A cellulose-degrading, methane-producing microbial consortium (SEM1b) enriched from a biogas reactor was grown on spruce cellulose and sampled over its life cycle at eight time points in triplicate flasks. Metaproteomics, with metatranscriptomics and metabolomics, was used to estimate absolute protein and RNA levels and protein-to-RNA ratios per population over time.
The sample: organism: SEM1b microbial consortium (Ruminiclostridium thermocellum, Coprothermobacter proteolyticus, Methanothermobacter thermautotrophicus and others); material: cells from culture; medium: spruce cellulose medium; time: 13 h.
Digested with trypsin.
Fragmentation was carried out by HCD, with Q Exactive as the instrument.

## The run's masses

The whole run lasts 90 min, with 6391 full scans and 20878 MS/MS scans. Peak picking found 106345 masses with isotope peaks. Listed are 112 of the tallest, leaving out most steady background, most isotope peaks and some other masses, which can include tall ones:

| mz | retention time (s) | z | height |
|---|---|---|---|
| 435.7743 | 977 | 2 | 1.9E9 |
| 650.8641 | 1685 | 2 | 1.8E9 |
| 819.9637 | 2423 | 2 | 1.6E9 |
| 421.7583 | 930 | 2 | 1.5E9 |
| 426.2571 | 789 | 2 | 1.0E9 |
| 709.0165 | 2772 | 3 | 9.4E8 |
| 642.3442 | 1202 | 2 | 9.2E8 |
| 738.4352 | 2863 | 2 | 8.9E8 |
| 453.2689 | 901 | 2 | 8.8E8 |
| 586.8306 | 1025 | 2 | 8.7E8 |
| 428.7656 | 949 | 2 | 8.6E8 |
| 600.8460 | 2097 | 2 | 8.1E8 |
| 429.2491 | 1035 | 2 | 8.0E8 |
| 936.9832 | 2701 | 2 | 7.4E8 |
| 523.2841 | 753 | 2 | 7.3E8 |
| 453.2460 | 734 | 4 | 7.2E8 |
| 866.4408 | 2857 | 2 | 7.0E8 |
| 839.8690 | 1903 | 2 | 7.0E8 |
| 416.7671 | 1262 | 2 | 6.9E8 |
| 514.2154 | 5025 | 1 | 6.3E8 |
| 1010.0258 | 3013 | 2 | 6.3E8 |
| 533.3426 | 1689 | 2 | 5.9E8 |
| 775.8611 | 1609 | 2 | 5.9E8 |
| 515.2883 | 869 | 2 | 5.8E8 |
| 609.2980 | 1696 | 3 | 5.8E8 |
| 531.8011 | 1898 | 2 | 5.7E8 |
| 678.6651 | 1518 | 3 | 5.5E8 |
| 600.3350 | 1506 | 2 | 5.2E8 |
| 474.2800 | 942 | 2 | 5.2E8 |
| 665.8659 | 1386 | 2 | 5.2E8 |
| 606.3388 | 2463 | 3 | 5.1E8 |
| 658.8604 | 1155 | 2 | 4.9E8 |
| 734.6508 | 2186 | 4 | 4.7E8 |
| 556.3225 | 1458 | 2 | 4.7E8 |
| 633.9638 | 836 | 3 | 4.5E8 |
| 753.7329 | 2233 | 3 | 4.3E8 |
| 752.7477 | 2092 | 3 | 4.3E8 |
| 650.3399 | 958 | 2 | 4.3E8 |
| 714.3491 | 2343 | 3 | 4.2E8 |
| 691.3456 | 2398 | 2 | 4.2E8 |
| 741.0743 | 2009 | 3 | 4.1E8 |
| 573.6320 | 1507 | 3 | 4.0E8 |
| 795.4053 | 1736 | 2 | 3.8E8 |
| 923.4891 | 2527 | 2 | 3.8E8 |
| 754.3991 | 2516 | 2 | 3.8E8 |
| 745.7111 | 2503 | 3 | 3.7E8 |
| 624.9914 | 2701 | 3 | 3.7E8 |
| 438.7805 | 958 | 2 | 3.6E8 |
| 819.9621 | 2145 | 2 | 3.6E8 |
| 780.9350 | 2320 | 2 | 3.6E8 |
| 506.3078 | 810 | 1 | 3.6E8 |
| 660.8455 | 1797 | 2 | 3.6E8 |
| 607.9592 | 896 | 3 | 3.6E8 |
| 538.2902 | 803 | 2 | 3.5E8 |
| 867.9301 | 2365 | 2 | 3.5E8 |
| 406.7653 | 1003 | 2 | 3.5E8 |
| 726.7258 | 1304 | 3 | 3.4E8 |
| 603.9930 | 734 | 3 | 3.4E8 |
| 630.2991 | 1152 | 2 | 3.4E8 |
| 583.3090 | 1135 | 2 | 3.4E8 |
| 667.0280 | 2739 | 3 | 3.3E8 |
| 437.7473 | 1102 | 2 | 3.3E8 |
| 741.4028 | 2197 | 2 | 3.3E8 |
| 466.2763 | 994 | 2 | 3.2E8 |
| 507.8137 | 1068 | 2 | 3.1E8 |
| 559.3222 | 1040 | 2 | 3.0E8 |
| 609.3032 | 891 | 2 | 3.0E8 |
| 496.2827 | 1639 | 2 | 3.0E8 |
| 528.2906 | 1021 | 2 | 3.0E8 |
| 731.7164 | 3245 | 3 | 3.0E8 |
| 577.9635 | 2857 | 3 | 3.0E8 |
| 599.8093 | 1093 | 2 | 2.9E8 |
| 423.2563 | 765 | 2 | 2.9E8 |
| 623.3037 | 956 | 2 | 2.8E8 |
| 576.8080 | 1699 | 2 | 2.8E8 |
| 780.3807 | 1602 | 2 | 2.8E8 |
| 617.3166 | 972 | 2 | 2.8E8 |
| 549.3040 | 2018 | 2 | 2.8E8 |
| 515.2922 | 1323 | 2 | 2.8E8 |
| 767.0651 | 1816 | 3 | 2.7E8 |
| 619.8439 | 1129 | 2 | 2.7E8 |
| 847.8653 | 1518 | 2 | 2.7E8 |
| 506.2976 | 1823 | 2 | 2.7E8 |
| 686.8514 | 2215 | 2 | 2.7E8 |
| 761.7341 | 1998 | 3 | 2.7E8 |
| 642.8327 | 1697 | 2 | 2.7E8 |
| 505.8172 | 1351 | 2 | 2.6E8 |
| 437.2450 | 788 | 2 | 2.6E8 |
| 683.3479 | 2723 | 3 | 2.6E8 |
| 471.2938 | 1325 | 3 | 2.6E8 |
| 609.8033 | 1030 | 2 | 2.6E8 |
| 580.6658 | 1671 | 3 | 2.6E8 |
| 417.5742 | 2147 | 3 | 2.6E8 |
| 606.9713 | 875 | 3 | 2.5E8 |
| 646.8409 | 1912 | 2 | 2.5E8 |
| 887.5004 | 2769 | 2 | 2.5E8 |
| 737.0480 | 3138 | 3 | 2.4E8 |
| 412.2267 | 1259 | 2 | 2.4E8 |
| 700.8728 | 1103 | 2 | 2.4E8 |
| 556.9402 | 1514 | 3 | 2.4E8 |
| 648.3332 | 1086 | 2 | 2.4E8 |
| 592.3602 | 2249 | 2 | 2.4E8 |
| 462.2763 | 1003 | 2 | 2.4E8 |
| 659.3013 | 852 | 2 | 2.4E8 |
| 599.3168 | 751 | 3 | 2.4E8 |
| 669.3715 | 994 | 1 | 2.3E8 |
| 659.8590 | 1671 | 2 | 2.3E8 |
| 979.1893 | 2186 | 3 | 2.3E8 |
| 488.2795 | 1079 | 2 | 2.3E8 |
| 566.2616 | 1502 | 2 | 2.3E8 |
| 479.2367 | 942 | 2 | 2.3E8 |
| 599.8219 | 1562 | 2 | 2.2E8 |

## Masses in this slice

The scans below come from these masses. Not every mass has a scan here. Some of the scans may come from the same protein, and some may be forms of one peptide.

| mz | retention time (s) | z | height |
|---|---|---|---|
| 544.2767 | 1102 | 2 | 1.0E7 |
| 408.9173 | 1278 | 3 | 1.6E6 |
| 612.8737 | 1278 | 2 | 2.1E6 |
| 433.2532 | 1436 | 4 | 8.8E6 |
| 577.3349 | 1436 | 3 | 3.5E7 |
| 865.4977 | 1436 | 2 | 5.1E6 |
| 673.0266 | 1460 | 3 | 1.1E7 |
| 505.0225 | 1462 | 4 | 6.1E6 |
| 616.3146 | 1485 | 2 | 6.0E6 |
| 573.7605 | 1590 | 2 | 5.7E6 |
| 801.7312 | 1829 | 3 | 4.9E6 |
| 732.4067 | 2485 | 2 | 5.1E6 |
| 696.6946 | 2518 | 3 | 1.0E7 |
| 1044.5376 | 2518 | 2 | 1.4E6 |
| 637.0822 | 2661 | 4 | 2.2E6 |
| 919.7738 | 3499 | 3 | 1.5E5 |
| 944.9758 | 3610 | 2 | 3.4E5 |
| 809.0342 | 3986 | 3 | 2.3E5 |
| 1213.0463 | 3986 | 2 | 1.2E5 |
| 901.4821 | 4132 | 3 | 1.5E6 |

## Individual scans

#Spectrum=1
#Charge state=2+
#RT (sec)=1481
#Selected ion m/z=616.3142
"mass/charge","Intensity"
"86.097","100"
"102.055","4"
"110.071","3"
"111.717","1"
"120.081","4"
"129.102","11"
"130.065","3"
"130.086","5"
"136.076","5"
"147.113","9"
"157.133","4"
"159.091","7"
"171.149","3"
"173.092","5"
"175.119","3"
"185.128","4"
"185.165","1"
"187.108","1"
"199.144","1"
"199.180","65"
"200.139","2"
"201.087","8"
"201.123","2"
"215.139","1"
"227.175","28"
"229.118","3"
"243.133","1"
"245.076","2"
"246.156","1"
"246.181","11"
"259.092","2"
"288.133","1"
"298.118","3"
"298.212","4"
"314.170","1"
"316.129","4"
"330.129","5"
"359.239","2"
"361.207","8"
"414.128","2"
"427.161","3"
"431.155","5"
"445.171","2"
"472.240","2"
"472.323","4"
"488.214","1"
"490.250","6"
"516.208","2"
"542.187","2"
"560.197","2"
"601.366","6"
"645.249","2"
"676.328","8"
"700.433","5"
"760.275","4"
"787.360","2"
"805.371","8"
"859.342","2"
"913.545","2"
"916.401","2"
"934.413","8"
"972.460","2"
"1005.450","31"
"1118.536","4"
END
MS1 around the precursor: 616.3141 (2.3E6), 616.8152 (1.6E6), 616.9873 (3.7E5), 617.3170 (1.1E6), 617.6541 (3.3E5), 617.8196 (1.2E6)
Leading candidate: LLAEEWEDVK - 0.99
Interpreted peaks: 86.097 Imm-L/I | 102.055 Imm-E | 129.102 y1-H2O | 130.086 y1-NH3 | 147.113 y1 | 157.133 int(LA-CO) | 159.091 Imm-W | 173.092 int(AE-CO) | 185.128 int(LA) | 199.180 a2 | 201.087 int(AE) | 227.175 b2 | 245.076 int(ED) | 246.181 y2 | 259.092 int(EE) | 288.133 int(EW-CO) | 298.118 int(EW-H2O) | 298.212 b3 | 314.170 int(LAE) | 316.129 int(EW) | 330.129 int(AEE) | 361.207 y3 | 427.161 int(EEW-H2O) | 431.155 int(WED) | 445.171 int(EEW) | 472.240 y4-H2O | 490.250 y4 | 516.208 int(AEEW) | 560.197 int(EWED) | 676.328 y5 | 787.360 y6-H2O | 805.371 y6 | 916.401 y7-H2O | 934.413 y7 | 1005.450 y8 | 1118.536 y9

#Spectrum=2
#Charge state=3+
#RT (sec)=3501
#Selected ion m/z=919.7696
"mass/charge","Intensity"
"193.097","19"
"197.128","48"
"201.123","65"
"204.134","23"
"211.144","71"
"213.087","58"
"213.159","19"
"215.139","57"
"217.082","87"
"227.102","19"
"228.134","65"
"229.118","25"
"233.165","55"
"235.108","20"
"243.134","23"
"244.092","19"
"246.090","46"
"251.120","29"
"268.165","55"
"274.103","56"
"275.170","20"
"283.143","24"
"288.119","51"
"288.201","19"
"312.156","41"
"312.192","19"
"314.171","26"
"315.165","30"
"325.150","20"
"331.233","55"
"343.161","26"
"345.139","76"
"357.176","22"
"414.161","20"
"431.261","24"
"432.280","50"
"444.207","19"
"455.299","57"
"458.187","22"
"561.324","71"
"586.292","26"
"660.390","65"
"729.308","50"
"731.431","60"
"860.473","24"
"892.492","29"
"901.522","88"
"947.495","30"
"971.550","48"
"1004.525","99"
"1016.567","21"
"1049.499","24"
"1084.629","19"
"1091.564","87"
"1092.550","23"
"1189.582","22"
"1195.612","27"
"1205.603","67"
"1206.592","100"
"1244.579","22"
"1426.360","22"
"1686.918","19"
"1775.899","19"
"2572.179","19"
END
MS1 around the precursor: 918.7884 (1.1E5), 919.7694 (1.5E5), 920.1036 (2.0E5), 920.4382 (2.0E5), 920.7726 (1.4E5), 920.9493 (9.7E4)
Leading candidate: LSEATGYQYFMFLN[+0.9840]SGSEAVETALK - 0.50 / LSEATGYQ[+0.9840]YFMFLNSGSEAVETALK - 0.30 / LSEATGYQYFMFLNSGSEAVETALK picked at isotope +1 - 0.05
Either deamidation, or the instrument picked a heavier isotope.
Interpreted peaks for the first candidate: 201.123 b2 | 274.103 int(GSE) | 288.119 int(SEA) | 312.156 b3-H2O | 331.233 y3 | 345.139 int(GSEA) | 432.280 y4 | 561.324 y5 | 660.390 y6 | 731.431 y7 | 860.473 y8 | 947.495 y9 | 1004.525 y10 | 1091.564 y11 | 1206.592 y12

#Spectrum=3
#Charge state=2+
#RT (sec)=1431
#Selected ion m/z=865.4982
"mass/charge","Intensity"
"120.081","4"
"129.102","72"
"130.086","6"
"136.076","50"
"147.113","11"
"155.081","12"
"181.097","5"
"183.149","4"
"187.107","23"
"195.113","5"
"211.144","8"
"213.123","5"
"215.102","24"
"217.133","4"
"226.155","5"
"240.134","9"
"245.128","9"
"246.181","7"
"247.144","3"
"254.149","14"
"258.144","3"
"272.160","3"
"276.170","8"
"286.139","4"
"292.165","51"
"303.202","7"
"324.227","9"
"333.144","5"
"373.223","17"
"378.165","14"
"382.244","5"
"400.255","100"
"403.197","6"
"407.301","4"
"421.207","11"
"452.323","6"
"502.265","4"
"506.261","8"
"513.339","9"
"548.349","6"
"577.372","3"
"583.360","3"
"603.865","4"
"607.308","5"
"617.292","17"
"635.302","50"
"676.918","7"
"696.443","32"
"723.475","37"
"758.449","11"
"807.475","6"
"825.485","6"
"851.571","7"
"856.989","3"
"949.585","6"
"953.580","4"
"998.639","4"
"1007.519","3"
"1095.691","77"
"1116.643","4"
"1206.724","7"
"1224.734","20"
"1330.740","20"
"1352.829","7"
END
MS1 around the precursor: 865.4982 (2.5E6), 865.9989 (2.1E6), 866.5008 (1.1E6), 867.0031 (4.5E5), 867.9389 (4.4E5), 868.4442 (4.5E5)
Leading candidate: DVYKEPFKPLLPGVK - 0.99
Interpreted peaks: 120.081 Imm-F | 129.102 y1-H2O | 130.086 y1-NH3 | 136.076 Imm-Y | 147.113 y1 | 155.081 int(PG) | 183.149 int(PL-CO) | 187.107 a2 | 211.144 int(PL) | 215.102 b2 | 217.133 int(PF-CO) | 226.155 int(KP) | 240.134 int(KE-H2O) | 245.128 int(PF) | 246.181 y2 | 254.149 int(PGV) | 258.144 int(KE) | 276.170 int(FK) | 292.165 int(YK) | 303.202 y3 | 324.227 int(PLL) | 373.223 int(PFK) | 378.165 b3 | 382.244 y4-H2O | 400.255 y4 | 403.197 int(YKE-H2O) | 421.207 int(YKE) | 452.323 int(KPLL) | 502.265 int(KEPF) | 506.261 b4 | 513.339 y5 | 548.349 y10²⁺ | 577.372 int(PLLPGV) | 583.360 int(PFKPL) | 603.865 y11-H2O²⁺ | 607.308 a5 | 617.292 b5-H2O | 635.302 b5 | 676.918 y12²⁺ | 696.443 int(PFKPLL) | 723.475 y7 | 758.449 y13²⁺ | 851.571 y8 | 856.989 p-NH3²⁺ | 998.639 y9 | 1007.519 b8 | 1095.691 y10 | 1206.724 y11-H2O | 1224.734 y11 | 1330.740 b11 | 1352.829 y12

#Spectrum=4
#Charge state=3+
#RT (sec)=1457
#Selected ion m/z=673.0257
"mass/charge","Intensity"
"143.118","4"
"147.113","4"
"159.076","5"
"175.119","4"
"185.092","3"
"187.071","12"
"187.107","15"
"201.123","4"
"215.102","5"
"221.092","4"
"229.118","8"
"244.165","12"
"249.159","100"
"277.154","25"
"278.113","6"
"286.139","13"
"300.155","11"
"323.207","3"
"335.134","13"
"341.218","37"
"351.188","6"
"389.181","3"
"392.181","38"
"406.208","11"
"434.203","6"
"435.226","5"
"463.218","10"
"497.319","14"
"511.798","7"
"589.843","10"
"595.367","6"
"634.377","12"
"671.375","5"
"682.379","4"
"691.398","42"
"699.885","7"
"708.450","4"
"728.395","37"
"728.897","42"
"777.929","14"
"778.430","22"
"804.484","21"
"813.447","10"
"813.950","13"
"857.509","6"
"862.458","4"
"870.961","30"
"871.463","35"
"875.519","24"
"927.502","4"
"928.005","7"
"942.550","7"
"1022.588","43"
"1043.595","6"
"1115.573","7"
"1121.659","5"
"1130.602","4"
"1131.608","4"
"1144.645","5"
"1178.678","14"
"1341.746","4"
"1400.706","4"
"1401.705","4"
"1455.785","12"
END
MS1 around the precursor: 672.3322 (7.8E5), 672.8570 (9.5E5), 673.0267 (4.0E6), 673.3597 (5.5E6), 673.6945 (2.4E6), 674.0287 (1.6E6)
Leading candidate: unidentified

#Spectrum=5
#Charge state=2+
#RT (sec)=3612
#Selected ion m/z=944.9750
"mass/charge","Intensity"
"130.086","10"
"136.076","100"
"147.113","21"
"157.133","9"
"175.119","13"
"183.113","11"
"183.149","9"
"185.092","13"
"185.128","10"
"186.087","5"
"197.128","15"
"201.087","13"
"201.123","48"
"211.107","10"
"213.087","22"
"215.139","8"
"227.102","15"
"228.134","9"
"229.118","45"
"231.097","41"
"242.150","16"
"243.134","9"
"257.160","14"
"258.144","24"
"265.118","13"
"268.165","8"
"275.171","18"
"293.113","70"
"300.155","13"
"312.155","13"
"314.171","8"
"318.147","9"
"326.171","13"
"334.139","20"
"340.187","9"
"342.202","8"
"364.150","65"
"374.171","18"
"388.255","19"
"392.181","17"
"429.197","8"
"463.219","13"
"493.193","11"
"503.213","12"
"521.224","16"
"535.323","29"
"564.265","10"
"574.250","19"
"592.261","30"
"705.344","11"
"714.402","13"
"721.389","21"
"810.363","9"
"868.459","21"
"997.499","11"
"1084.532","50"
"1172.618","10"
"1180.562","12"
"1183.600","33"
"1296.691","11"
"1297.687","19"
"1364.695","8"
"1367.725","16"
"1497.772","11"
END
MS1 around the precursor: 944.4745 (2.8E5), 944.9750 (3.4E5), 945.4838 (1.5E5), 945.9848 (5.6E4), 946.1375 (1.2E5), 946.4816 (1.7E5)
Leading candidate: unknown

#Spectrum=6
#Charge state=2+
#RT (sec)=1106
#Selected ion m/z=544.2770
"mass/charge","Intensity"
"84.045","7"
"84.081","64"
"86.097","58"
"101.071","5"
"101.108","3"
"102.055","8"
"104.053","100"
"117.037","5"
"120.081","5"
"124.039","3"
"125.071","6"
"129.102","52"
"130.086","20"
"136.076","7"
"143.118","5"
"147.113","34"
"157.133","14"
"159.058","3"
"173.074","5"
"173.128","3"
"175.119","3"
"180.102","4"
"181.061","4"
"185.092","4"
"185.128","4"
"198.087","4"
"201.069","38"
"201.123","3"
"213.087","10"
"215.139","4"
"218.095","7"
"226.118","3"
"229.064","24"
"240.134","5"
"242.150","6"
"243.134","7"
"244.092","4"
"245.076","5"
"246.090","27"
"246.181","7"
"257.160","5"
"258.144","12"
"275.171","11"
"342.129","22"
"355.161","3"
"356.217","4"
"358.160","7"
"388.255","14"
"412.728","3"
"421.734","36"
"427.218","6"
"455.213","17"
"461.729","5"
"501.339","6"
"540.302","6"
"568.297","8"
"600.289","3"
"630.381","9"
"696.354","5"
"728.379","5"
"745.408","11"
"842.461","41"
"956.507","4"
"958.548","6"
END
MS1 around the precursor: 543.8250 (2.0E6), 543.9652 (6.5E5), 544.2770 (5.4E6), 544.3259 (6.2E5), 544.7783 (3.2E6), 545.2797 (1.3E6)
Leading candidate: MNPDEILQK - 0.99
Interpreted peaks: 84.045 Imm-E-H2O | 84.081 Imm-K-NH3 | 86.097 Imm-L/I | 101.071 Imm-Q | 101.108 Imm-K | 102.055 Imm-E | 104.053 Imm-M | 129.102 y1-H2O | 130.086 y1-NH3 | 147.113 y1 | 185.092 int(PD-CO) | 213.087 int(PD) | 215.139 int(EI-CO) | 218.095 a2 | 229.064 b2-NH3 | 242.150 int(LQ) | 243.134 int(EI) | 245.076 int(DE) | 246.090 b2 | 257.160 y2-H2O | 258.144 y2-NH3 | 275.171 y2 | 342.129 int(PDE) | 356.217 int(EIL) | 358.160 int(DEI) | 388.255 y3 | 412.728 y7-H2O²⁺ | 421.734 y7²⁺ | 455.213 int(PDEI) | 501.339 y4 | 568.297 int(PDEIL) | 630.381 y5 | 696.354 int(PDEILQ) | 728.379 y6-NH3 | 745.408 y6 | 842.461 y7 | 956.507 y8

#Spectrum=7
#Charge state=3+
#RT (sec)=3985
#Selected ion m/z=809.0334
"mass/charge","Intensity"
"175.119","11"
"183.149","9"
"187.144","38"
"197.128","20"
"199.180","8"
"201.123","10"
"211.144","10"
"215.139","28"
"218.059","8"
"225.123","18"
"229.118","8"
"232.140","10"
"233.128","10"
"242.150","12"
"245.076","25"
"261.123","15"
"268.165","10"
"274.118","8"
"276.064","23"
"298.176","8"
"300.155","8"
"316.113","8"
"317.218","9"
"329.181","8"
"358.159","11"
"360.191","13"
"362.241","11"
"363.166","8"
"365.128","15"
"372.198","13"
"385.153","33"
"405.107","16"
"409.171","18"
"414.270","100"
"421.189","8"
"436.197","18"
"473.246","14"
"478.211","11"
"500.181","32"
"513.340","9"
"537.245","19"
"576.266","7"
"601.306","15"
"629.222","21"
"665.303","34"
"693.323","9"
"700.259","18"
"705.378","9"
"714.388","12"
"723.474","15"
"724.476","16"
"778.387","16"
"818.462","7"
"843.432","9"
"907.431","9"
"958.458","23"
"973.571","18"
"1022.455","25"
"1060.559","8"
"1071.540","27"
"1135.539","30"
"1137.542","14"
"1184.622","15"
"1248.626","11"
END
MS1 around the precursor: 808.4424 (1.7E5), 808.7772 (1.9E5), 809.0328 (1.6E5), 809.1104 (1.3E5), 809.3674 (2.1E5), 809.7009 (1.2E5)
Leading candidate: [-17.0265]-QLC[+57.0215]DEAGC[+57.0215]FLILDEIQTGM[+15.9949]GR - 0.99
Interpreted peaks: 175.119 y1 | 197.128 a2 | 225.123 b2 | 232.140 y2 | 316.113 int(DEA) | 358.159 int(LDE) | 365.128 int(GC[+57.0215]F) | 372.198 y4-CH4SO | 385.153 b3 | 405.107 int(C[+57.0215]DE) | 421.189 int(C[+57.0215]FL) | 436.197 y4 | 473.246 y5-CH4SO | 478.211 int(GC[+57.0215]FL) | 500.181 b4 | 537.245 y5 | 601.306 y6-CH4SO | 629.222 b5 | 665.303 y6 | 700.259 b6 | 714.388 y7-CH4SO | 778.387 y7 | 843.432 y8-CH4SO | 907.431 y8 | 958.458 y9-CH4SO | 1022.455 y9 | 1071.540 y10-CH4SO | 1135.539 y10 | 1184.622 y11-CH4SO | 1248.626 y11

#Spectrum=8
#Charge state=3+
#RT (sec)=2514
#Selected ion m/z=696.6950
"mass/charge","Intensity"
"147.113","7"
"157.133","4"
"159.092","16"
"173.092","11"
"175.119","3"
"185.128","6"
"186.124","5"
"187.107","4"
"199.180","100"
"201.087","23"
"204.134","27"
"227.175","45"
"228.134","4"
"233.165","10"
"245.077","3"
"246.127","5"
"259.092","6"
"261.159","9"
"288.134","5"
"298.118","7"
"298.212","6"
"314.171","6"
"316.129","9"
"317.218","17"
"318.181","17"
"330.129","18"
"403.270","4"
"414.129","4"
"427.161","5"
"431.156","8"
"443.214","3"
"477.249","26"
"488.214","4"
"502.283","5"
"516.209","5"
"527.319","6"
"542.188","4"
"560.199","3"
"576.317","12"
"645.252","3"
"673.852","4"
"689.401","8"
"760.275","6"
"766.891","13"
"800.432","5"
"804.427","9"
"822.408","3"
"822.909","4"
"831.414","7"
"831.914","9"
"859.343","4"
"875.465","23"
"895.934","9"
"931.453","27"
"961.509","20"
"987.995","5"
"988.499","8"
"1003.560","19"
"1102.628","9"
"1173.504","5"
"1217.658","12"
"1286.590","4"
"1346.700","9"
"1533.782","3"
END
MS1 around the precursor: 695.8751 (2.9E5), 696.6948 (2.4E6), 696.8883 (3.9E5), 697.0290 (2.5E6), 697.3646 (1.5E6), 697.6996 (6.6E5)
Against scan 1, this peptide measures about 856.45 Da heavier. Recurring here: that scan's b2, b3 and y1. Shifted by that mass: scan 1's y2 to 1102.628 (y10 here), y3 to 1217.658 (y11 here), y4 to 1346.700 (y12 here).
Leading candidate: LLAEEWEDVKADIVC[+57.0215]LGK - 0.99
Interpreted peaks: 147.113 y1 | 157.133 int(LA-CO) | 159.092 Imm-W | 173.092 int(AE-CO) | 185.128 int(LA) | 186.124 y2-H2O | 187.107 y2-NH3 | 199.180 a2 | 201.087 int(AE) | 204.134 y2 | 227.175 b2 | 245.077 int(ED) | 259.092 int(EE) | 288.134 int(EW-CO) | 298.118 int(EW-H2O) | 298.212 b3 | 314.171 int(LAE) | 316.129 int(EW) | 317.218 y3 | 330.129 int(AEE) | 431.156 int(WED) | 443.214 int(LAEE) | 477.249 y4 | 488.214 int(DIVC[+57.0215]) | 502.283 y9²⁺ | 516.209 int(AEEW) | 560.199 int(EWED) | 576.317 y5 | 673.852 y12²⁺ | 689.401 y6 | 766.891 y13²⁺ | 804.427 y7 | 822.408 y14-H2O²⁺ | 822.909 y14-H2O²⁺ iso1 | 831.414 y14²⁺ | 831.914 y14²⁺ iso1 | 875.465 y8 | 895.934 y15²⁺ | 931.453 y16²⁺ | 987.995 y17²⁺ | 988.499 y17²⁺ iso1 | 1003.560 y9 | 1102.628 y10 | 1217.658 y11 | 1346.700 y12

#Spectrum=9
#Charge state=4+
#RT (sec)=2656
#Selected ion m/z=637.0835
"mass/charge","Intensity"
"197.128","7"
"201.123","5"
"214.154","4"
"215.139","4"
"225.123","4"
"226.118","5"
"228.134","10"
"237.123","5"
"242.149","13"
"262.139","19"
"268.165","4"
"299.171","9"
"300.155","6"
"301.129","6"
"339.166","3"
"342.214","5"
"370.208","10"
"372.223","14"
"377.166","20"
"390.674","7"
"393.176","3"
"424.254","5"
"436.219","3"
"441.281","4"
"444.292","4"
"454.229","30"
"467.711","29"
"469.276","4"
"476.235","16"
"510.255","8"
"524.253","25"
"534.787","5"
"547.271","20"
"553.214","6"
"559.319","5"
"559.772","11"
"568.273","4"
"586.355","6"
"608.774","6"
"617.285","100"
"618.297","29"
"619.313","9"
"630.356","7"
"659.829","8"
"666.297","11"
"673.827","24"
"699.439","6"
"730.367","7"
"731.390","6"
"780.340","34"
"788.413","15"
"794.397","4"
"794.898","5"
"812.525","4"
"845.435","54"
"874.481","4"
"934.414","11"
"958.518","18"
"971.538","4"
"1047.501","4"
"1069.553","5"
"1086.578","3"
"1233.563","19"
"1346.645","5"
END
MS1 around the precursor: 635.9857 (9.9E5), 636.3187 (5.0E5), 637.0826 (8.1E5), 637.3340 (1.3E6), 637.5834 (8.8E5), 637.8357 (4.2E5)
Leading candidate: YHDHINPGLADLLQLGGLAAVDDK - 0.99
Interpreted peaks: 214.154 int(LQ-CO) | 228.134 int(IN) | 242.149 int(LQ) | 262.139 y2 | 268.165 int(PGL) | 299.171 int(QLG) | 300.155 int(LAD) | 301.129 b2 | 377.166 y3 | 390.674 b6²⁺ | 454.229 int(PGLAD) | 467.711 b8²⁺ | 476.235 y4 | 524.253 b9²⁺ | 534.787 y11-H2O²⁺ | 547.271 y5 | 553.214 b4 | 559.772 b10²⁺ | 608.774 b11-NH3²⁺ | 617.285 b11²⁺ | 666.297 b5 | 673.827 b12²⁺ | 730.367 b13²⁺ | 731.390 y7 | 780.340 b6 | 788.413 y8 | 794.397 b14²⁺ | 794.898 b14²⁺ iso1 | 845.435 y9 | 874.481 y18-H2O²⁺ | 934.414 b8 | 958.518 y10 | 1047.501 b9 | 1069.553 y11-NH3 | 1086.578 y11 | 1233.563 b11 | 1346.645 b12

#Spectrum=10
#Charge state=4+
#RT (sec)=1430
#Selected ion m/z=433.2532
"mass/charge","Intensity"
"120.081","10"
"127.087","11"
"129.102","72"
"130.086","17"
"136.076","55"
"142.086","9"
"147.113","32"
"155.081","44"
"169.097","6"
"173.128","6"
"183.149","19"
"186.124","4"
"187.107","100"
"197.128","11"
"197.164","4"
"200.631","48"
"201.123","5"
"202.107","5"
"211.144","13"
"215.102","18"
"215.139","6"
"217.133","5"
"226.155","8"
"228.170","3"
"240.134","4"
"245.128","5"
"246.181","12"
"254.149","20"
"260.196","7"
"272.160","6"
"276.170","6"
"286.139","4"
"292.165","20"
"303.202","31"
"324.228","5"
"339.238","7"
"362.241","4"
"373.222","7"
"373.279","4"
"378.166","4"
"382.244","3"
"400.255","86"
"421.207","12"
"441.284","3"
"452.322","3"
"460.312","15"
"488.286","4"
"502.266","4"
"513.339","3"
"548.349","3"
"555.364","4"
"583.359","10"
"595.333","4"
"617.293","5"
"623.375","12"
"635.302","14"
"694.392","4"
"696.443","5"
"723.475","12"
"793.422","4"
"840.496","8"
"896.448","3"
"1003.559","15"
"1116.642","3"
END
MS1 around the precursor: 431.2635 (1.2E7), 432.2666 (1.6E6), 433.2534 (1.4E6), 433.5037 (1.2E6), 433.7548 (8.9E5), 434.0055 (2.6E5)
Same neutral mass as scan 3, at another charge and at about the same time. Recurring here: scan 3's b5, y1, y2, y3, y4, y5, y7 and y10²⁺.
Leading candidate: DVYKEPFKPLLPGVK - 0.99
Interpreted peaks: 120.081 Imm-F | 127.087 int(PG-CO) | 129.102 y1-H2O | 130.086 y1-NH3 | 136.076 Imm-Y | 147.113 y1 | 155.081 int(PG) | 183.149 int(PL-CO) | 187.107 a2 | 200.631 y4²⁺ | 211.144 int(PL) | 215.102 b2 | 217.133 int(PF-CO) | 226.155 int(KP) | 228.170 y2-H2O | 245.128 int(PF) | 246.181 y2 | 254.149 int(PGV) | 276.170 int(FK) | 292.165 int(YK) | 303.202 y3 | 324.228 int(PLL) | 339.238 int(KPL) | 362.241 y7²⁺ | 373.222 int(PFK) | 378.166 b3 | 382.244 y4-H2O | 400.255 y4 | 421.207 int(YKE) | 452.322 int(KPLL) | 502.266 int(KEPF) | 513.339 y5 | 548.349 y10²⁺ | 583.359 int(PFKPL) | 617.293 b5-H2O | 635.302 b5 | 696.443 int(PFKPLL) | 723.475 y7

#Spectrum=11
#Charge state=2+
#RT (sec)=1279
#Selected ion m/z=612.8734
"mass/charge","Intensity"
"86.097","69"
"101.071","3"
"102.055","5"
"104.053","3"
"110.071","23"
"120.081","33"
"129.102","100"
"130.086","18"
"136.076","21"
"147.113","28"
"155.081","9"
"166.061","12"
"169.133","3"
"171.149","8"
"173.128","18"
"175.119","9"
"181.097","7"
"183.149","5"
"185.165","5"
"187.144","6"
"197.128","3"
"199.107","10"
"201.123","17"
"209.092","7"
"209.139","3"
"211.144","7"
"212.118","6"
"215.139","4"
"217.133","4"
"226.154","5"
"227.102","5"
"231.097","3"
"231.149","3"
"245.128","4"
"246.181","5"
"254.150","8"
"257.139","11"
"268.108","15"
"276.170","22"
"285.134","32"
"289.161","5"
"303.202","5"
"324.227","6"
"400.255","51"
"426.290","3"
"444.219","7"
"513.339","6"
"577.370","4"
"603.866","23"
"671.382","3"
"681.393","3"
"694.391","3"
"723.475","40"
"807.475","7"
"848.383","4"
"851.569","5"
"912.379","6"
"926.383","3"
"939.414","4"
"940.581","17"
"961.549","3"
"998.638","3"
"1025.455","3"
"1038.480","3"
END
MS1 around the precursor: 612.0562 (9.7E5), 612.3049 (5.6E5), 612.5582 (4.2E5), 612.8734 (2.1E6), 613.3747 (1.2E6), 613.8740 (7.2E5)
Against scan 3, this peptide measures about 505.25 Da lighter. The peaks in common include that scan's y1, y2, y3, y4, y5, y7, y8 and y9.
Leading candidate: EPFKPLLPGVK - 0.99
Interpreted peaks: 86.097 Imm-L/I | 102.055 a1 | 120.081 Imm-F | 129.102 y1-H2O | 130.086 y1-NH3 | 147.113 y1 | 155.081 int(PG) | 183.149 int(PL-CO) | 199.107 a2 | 209.092 b2-H2O | 211.144 int(PL) | 217.133 int(PF-CO) | 226.154 int(KP) | 227.102 b2 | 245.128 int(PF) | 246.181 y2 | 254.150 int(PGV) | 276.170 int(FK) | 303.202 y3 | 324.227 int(PLL) | 400.255 y4 | 426.290 y8²⁺ | 513.339 y5 | 577.370 int(PLLPGV) | 603.866 p-H2O²⁺ | 694.391 b6-H2O | 723.475 y7 | 807.475 b7-H2O | 851.569 y8 | 961.549 b9-H2O | 998.638 y9

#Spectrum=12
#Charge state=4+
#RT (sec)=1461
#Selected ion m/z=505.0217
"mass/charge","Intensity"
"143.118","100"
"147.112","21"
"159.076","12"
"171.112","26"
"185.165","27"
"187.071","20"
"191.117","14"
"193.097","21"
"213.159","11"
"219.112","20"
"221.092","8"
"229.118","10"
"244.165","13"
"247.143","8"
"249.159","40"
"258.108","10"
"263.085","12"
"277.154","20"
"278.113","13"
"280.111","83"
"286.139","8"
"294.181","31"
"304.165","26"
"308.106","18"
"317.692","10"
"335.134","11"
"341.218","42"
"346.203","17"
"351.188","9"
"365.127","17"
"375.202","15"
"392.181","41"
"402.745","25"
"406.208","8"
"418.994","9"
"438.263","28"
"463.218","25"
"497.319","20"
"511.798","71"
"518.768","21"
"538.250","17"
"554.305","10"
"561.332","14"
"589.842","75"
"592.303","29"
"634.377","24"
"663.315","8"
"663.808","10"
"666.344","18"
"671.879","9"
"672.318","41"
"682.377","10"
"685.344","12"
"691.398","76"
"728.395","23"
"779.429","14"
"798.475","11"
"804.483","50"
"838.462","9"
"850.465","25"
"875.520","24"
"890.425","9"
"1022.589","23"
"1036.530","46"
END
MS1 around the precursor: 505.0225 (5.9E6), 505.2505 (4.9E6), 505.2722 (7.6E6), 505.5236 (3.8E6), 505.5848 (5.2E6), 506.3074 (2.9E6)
Leading candidate: not identified

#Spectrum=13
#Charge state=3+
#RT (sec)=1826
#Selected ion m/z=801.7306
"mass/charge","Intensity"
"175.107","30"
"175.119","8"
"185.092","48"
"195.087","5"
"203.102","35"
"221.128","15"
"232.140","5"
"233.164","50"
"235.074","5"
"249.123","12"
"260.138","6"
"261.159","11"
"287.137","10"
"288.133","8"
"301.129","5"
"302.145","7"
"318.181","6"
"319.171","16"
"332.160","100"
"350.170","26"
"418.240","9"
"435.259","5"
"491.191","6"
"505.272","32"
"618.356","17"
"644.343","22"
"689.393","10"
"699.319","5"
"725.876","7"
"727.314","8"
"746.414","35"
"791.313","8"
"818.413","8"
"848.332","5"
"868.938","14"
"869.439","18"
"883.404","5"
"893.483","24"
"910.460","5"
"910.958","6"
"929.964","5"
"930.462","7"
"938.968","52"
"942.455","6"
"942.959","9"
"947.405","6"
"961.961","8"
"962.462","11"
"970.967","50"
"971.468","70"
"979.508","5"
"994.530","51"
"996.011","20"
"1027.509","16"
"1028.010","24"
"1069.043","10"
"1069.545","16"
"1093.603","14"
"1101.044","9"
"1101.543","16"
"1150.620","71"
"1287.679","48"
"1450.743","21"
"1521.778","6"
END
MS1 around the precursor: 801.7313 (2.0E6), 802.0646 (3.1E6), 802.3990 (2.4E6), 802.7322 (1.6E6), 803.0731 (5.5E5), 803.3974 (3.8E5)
Leading candidate: TN[+0.9840]FIGMTNAYHGVTFGALSVSGR picked at isotope +2 - 0.55 / TNFIGMTNAYHGVTFGALSVSGR picked at isotope +3 - 0.35
Either deamidation, or the instrument picked a heavier isotope.
Interpreted peaks for the first candidate: 175.119 y1 | 232.140 y2 | 287.137 int(TNA) | 302.145 y3-NH3 | 318.181 int(FIG) | 319.171 y3 | 418.240 y4 | 505.272 y5 | 618.356 y6 | 644.343 y13²⁺ | 689.393 y7 | 725.876 y14²⁺ | 746.414 y8 | 818.413 y16²⁺ | 868.938 y17²⁺ | 869.439 y17²⁺ iso1 | 883.404 b17-H2O²⁺ | 893.483 y9 | 994.530 y10 | 1093.603 y11 | 1150.620 y12 | 1287.679 y13 | 1450.743 y14 | 1521.778 y15

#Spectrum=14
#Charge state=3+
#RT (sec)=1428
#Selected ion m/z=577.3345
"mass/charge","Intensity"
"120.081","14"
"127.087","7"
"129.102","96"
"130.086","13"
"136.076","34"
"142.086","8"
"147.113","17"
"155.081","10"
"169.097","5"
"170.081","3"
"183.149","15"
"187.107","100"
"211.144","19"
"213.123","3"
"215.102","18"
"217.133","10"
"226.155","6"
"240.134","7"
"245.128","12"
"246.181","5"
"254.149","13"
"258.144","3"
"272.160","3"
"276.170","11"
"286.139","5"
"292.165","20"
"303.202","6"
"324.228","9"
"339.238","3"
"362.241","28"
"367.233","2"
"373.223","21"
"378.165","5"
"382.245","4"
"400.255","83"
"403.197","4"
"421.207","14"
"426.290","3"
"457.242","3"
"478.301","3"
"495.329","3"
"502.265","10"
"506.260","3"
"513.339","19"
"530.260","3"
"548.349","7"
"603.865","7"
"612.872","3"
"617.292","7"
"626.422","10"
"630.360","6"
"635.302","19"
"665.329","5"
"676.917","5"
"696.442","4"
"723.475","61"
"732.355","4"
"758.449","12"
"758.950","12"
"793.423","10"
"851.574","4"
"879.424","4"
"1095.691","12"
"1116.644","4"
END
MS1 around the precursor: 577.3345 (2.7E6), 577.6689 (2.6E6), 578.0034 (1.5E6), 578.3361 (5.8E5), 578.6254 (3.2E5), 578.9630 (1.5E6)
Same neutral mass as scan 3, at another charge and at about the same time. Shared peaks include scan 3's y4, y5, y7, y8, y10, y10²⁺, y12²⁺ and y13²⁺.
Leading candidate: DVYKEPFKPLLPGVK - 0.99
Interpreted peaks: 120.081 Imm-F | 127.087 int(PG-CO) | 129.102 y1-H2O | 130.086 y1-NH3 | 136.076 Imm-Y | 147.113 y1 | 155.081 int(PG) | 183.149 int(PL-CO) | 187.107 a2 | 211.144 int(PL) | 215.102 b2 | 217.133 int(PF-CO) | 226.155 int(KP) | 240.134 int(KE-H2O) | 245.128 int(PF) | 246.181 y2 | 254.149 int(PGV) | 258.144 int(KE) | 276.170 int(FK) | 292.165 int(YK) | 303.202 y3 | 324.228 int(PLL) | 339.238 int(KPL) | 362.241 y7²⁺ | 367.233 int(LPGV) | 373.223 int(PFK) | 378.165 b3 | 382.245 y4-H2O | 400.255 y4 | 403.197 int(YKE-H2O) | 421.207 int(YKE) | 426.290 y8²⁺ | 478.301 int(PLLPG) | 502.265 int(KEPF) | 506.260 b4 | 513.339 y5 | 548.349 y10²⁺ | 603.865 y11-H2O²⁺ | 612.872 y11²⁺ | 617.292 b5-H2O | 626.422 y6 | 635.302 b5 | 676.917 y12²⁺ | 696.442 int(PFKPLL) | 723.475 y7 | 732.355 b6 | 758.449 y13²⁺ | 758.950 y13²⁺ iso1 | 851.574 y8 | 879.424 b7 | 1095.691 y10

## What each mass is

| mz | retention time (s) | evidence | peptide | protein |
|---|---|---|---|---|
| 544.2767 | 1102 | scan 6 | MNPDEILQK | Putrescine aminotransferase (Putrescine--2-oxoglutaricacid transaminase) (PATase) (PAT) (B5Y8A4) |
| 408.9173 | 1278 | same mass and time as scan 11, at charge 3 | EPFKPLLPGVK | Putrescine aminotransferase (Putrescine--2-oxoglutaricacid transaminase) (PATase) (PAT) (B5Y8A4) |
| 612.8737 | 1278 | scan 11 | EPFKPLLPGVK | Putrescine aminotransferase (Putrescine--2-oxoglutaricacid transaminase) (PATase) (PAT) (B5Y8A4) |
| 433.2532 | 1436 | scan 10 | DVYKEPFKPLLPGVK | Putrescine aminotransferase (Putrescine--2-oxoglutaricacid transaminase) (PATase) (PAT) (B5Y8A4) |
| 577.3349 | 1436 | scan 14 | DVYKEPFKPLLPGVK | Putrescine aminotransferase (Putrescine--2-oxoglutaricacid transaminase) (PATase) (PAT) (B5Y8A4) |
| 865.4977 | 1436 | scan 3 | DVYKEPFKPLLPGVK | Putrescine aminotransferase (Putrescine--2-oxoglutaricacid transaminase) (PATase) (PAT) (B5Y8A4) |
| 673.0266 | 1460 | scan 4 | not assigned | - |
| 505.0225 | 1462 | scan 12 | not assigned | - |
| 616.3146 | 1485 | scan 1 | LLAEEWEDVK | Putrescine aminotransferase (Putrescine--2-oxoglutaricacid transaminase) (PATase) (PAT) (B5Y8A4) |
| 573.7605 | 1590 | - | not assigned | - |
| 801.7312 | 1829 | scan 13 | TN[+0.9840]FIGMTNAYHGVTFGALSVSGR picked at isotope +2 (uncertain) | Putrescine aminotransferase (Putrescine--2-oxoglutaricacid transaminase) (PATase) (PAT) (B5Y8A4) |
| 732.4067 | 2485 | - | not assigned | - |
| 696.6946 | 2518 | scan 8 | LLAEEWEDVKADIVC[+57.0215]LGK | Putrescine aminotransferase (Putrescine--2-oxoglutaricacid transaminase) (PATase) (PAT) (B5Y8A4) |
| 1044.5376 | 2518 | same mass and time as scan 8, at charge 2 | LLAEEWEDVKADIVC[+57.0215]LGK | Putrescine aminotransferase (Putrescine--2-oxoglutaricacid transaminase) (PATase) (PAT) (B5Y8A4) |
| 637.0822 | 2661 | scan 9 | YHDHINPGLADLLQLGGLAAVDDK | Putrescine aminotransferase (Putrescine--2-oxoglutaricacid transaminase) (PATase) (PAT) (B5Y8A4) |
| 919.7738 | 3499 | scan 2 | LSEATGYQYFMFLN[+0.9840]SGSEAVETALK (uncertain) | Putrescine aminotransferase (Putrescine--2-oxoglutaricacid transaminase) (PATase) (PAT) (B5Y8A4) |
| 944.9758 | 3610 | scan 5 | not assigned | - |
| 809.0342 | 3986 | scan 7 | [-17.0265]-QLC[+57.0215]DEAGC[+57.0215]FLILDEIQTGM[+15.9949]GR | Putrescine aminotransferase (Putrescine--2-oxoglutaricacid transaminase) (PATase) (PAT) (B5Y8A4) |
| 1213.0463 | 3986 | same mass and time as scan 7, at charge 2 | [-17.0265]-QLC[+57.0215]DEAGC[+57.0215]FLILDEIQTGM[+15.9949]GR | Putrescine aminotransferase (Putrescine--2-oxoglutaricacid transaminase) (PATase) (PAT) (B5Y8A4) |
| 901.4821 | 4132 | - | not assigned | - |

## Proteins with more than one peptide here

- Scans 1, 2, 3, 6, 7, 8, 9, 10, 11, 13 and 14: 9 peptides of Putrescine aminotransferase (Putrescine--2-oxoglutaricacid transaminase) (PATase) (PAT) (COPRO5265_0652, B5Y8A4, Coprothermobacter proteolyticus). These scans cover residues 1-33, 96-120, 129-166, 211-231 and 235-252 of its 413 residues.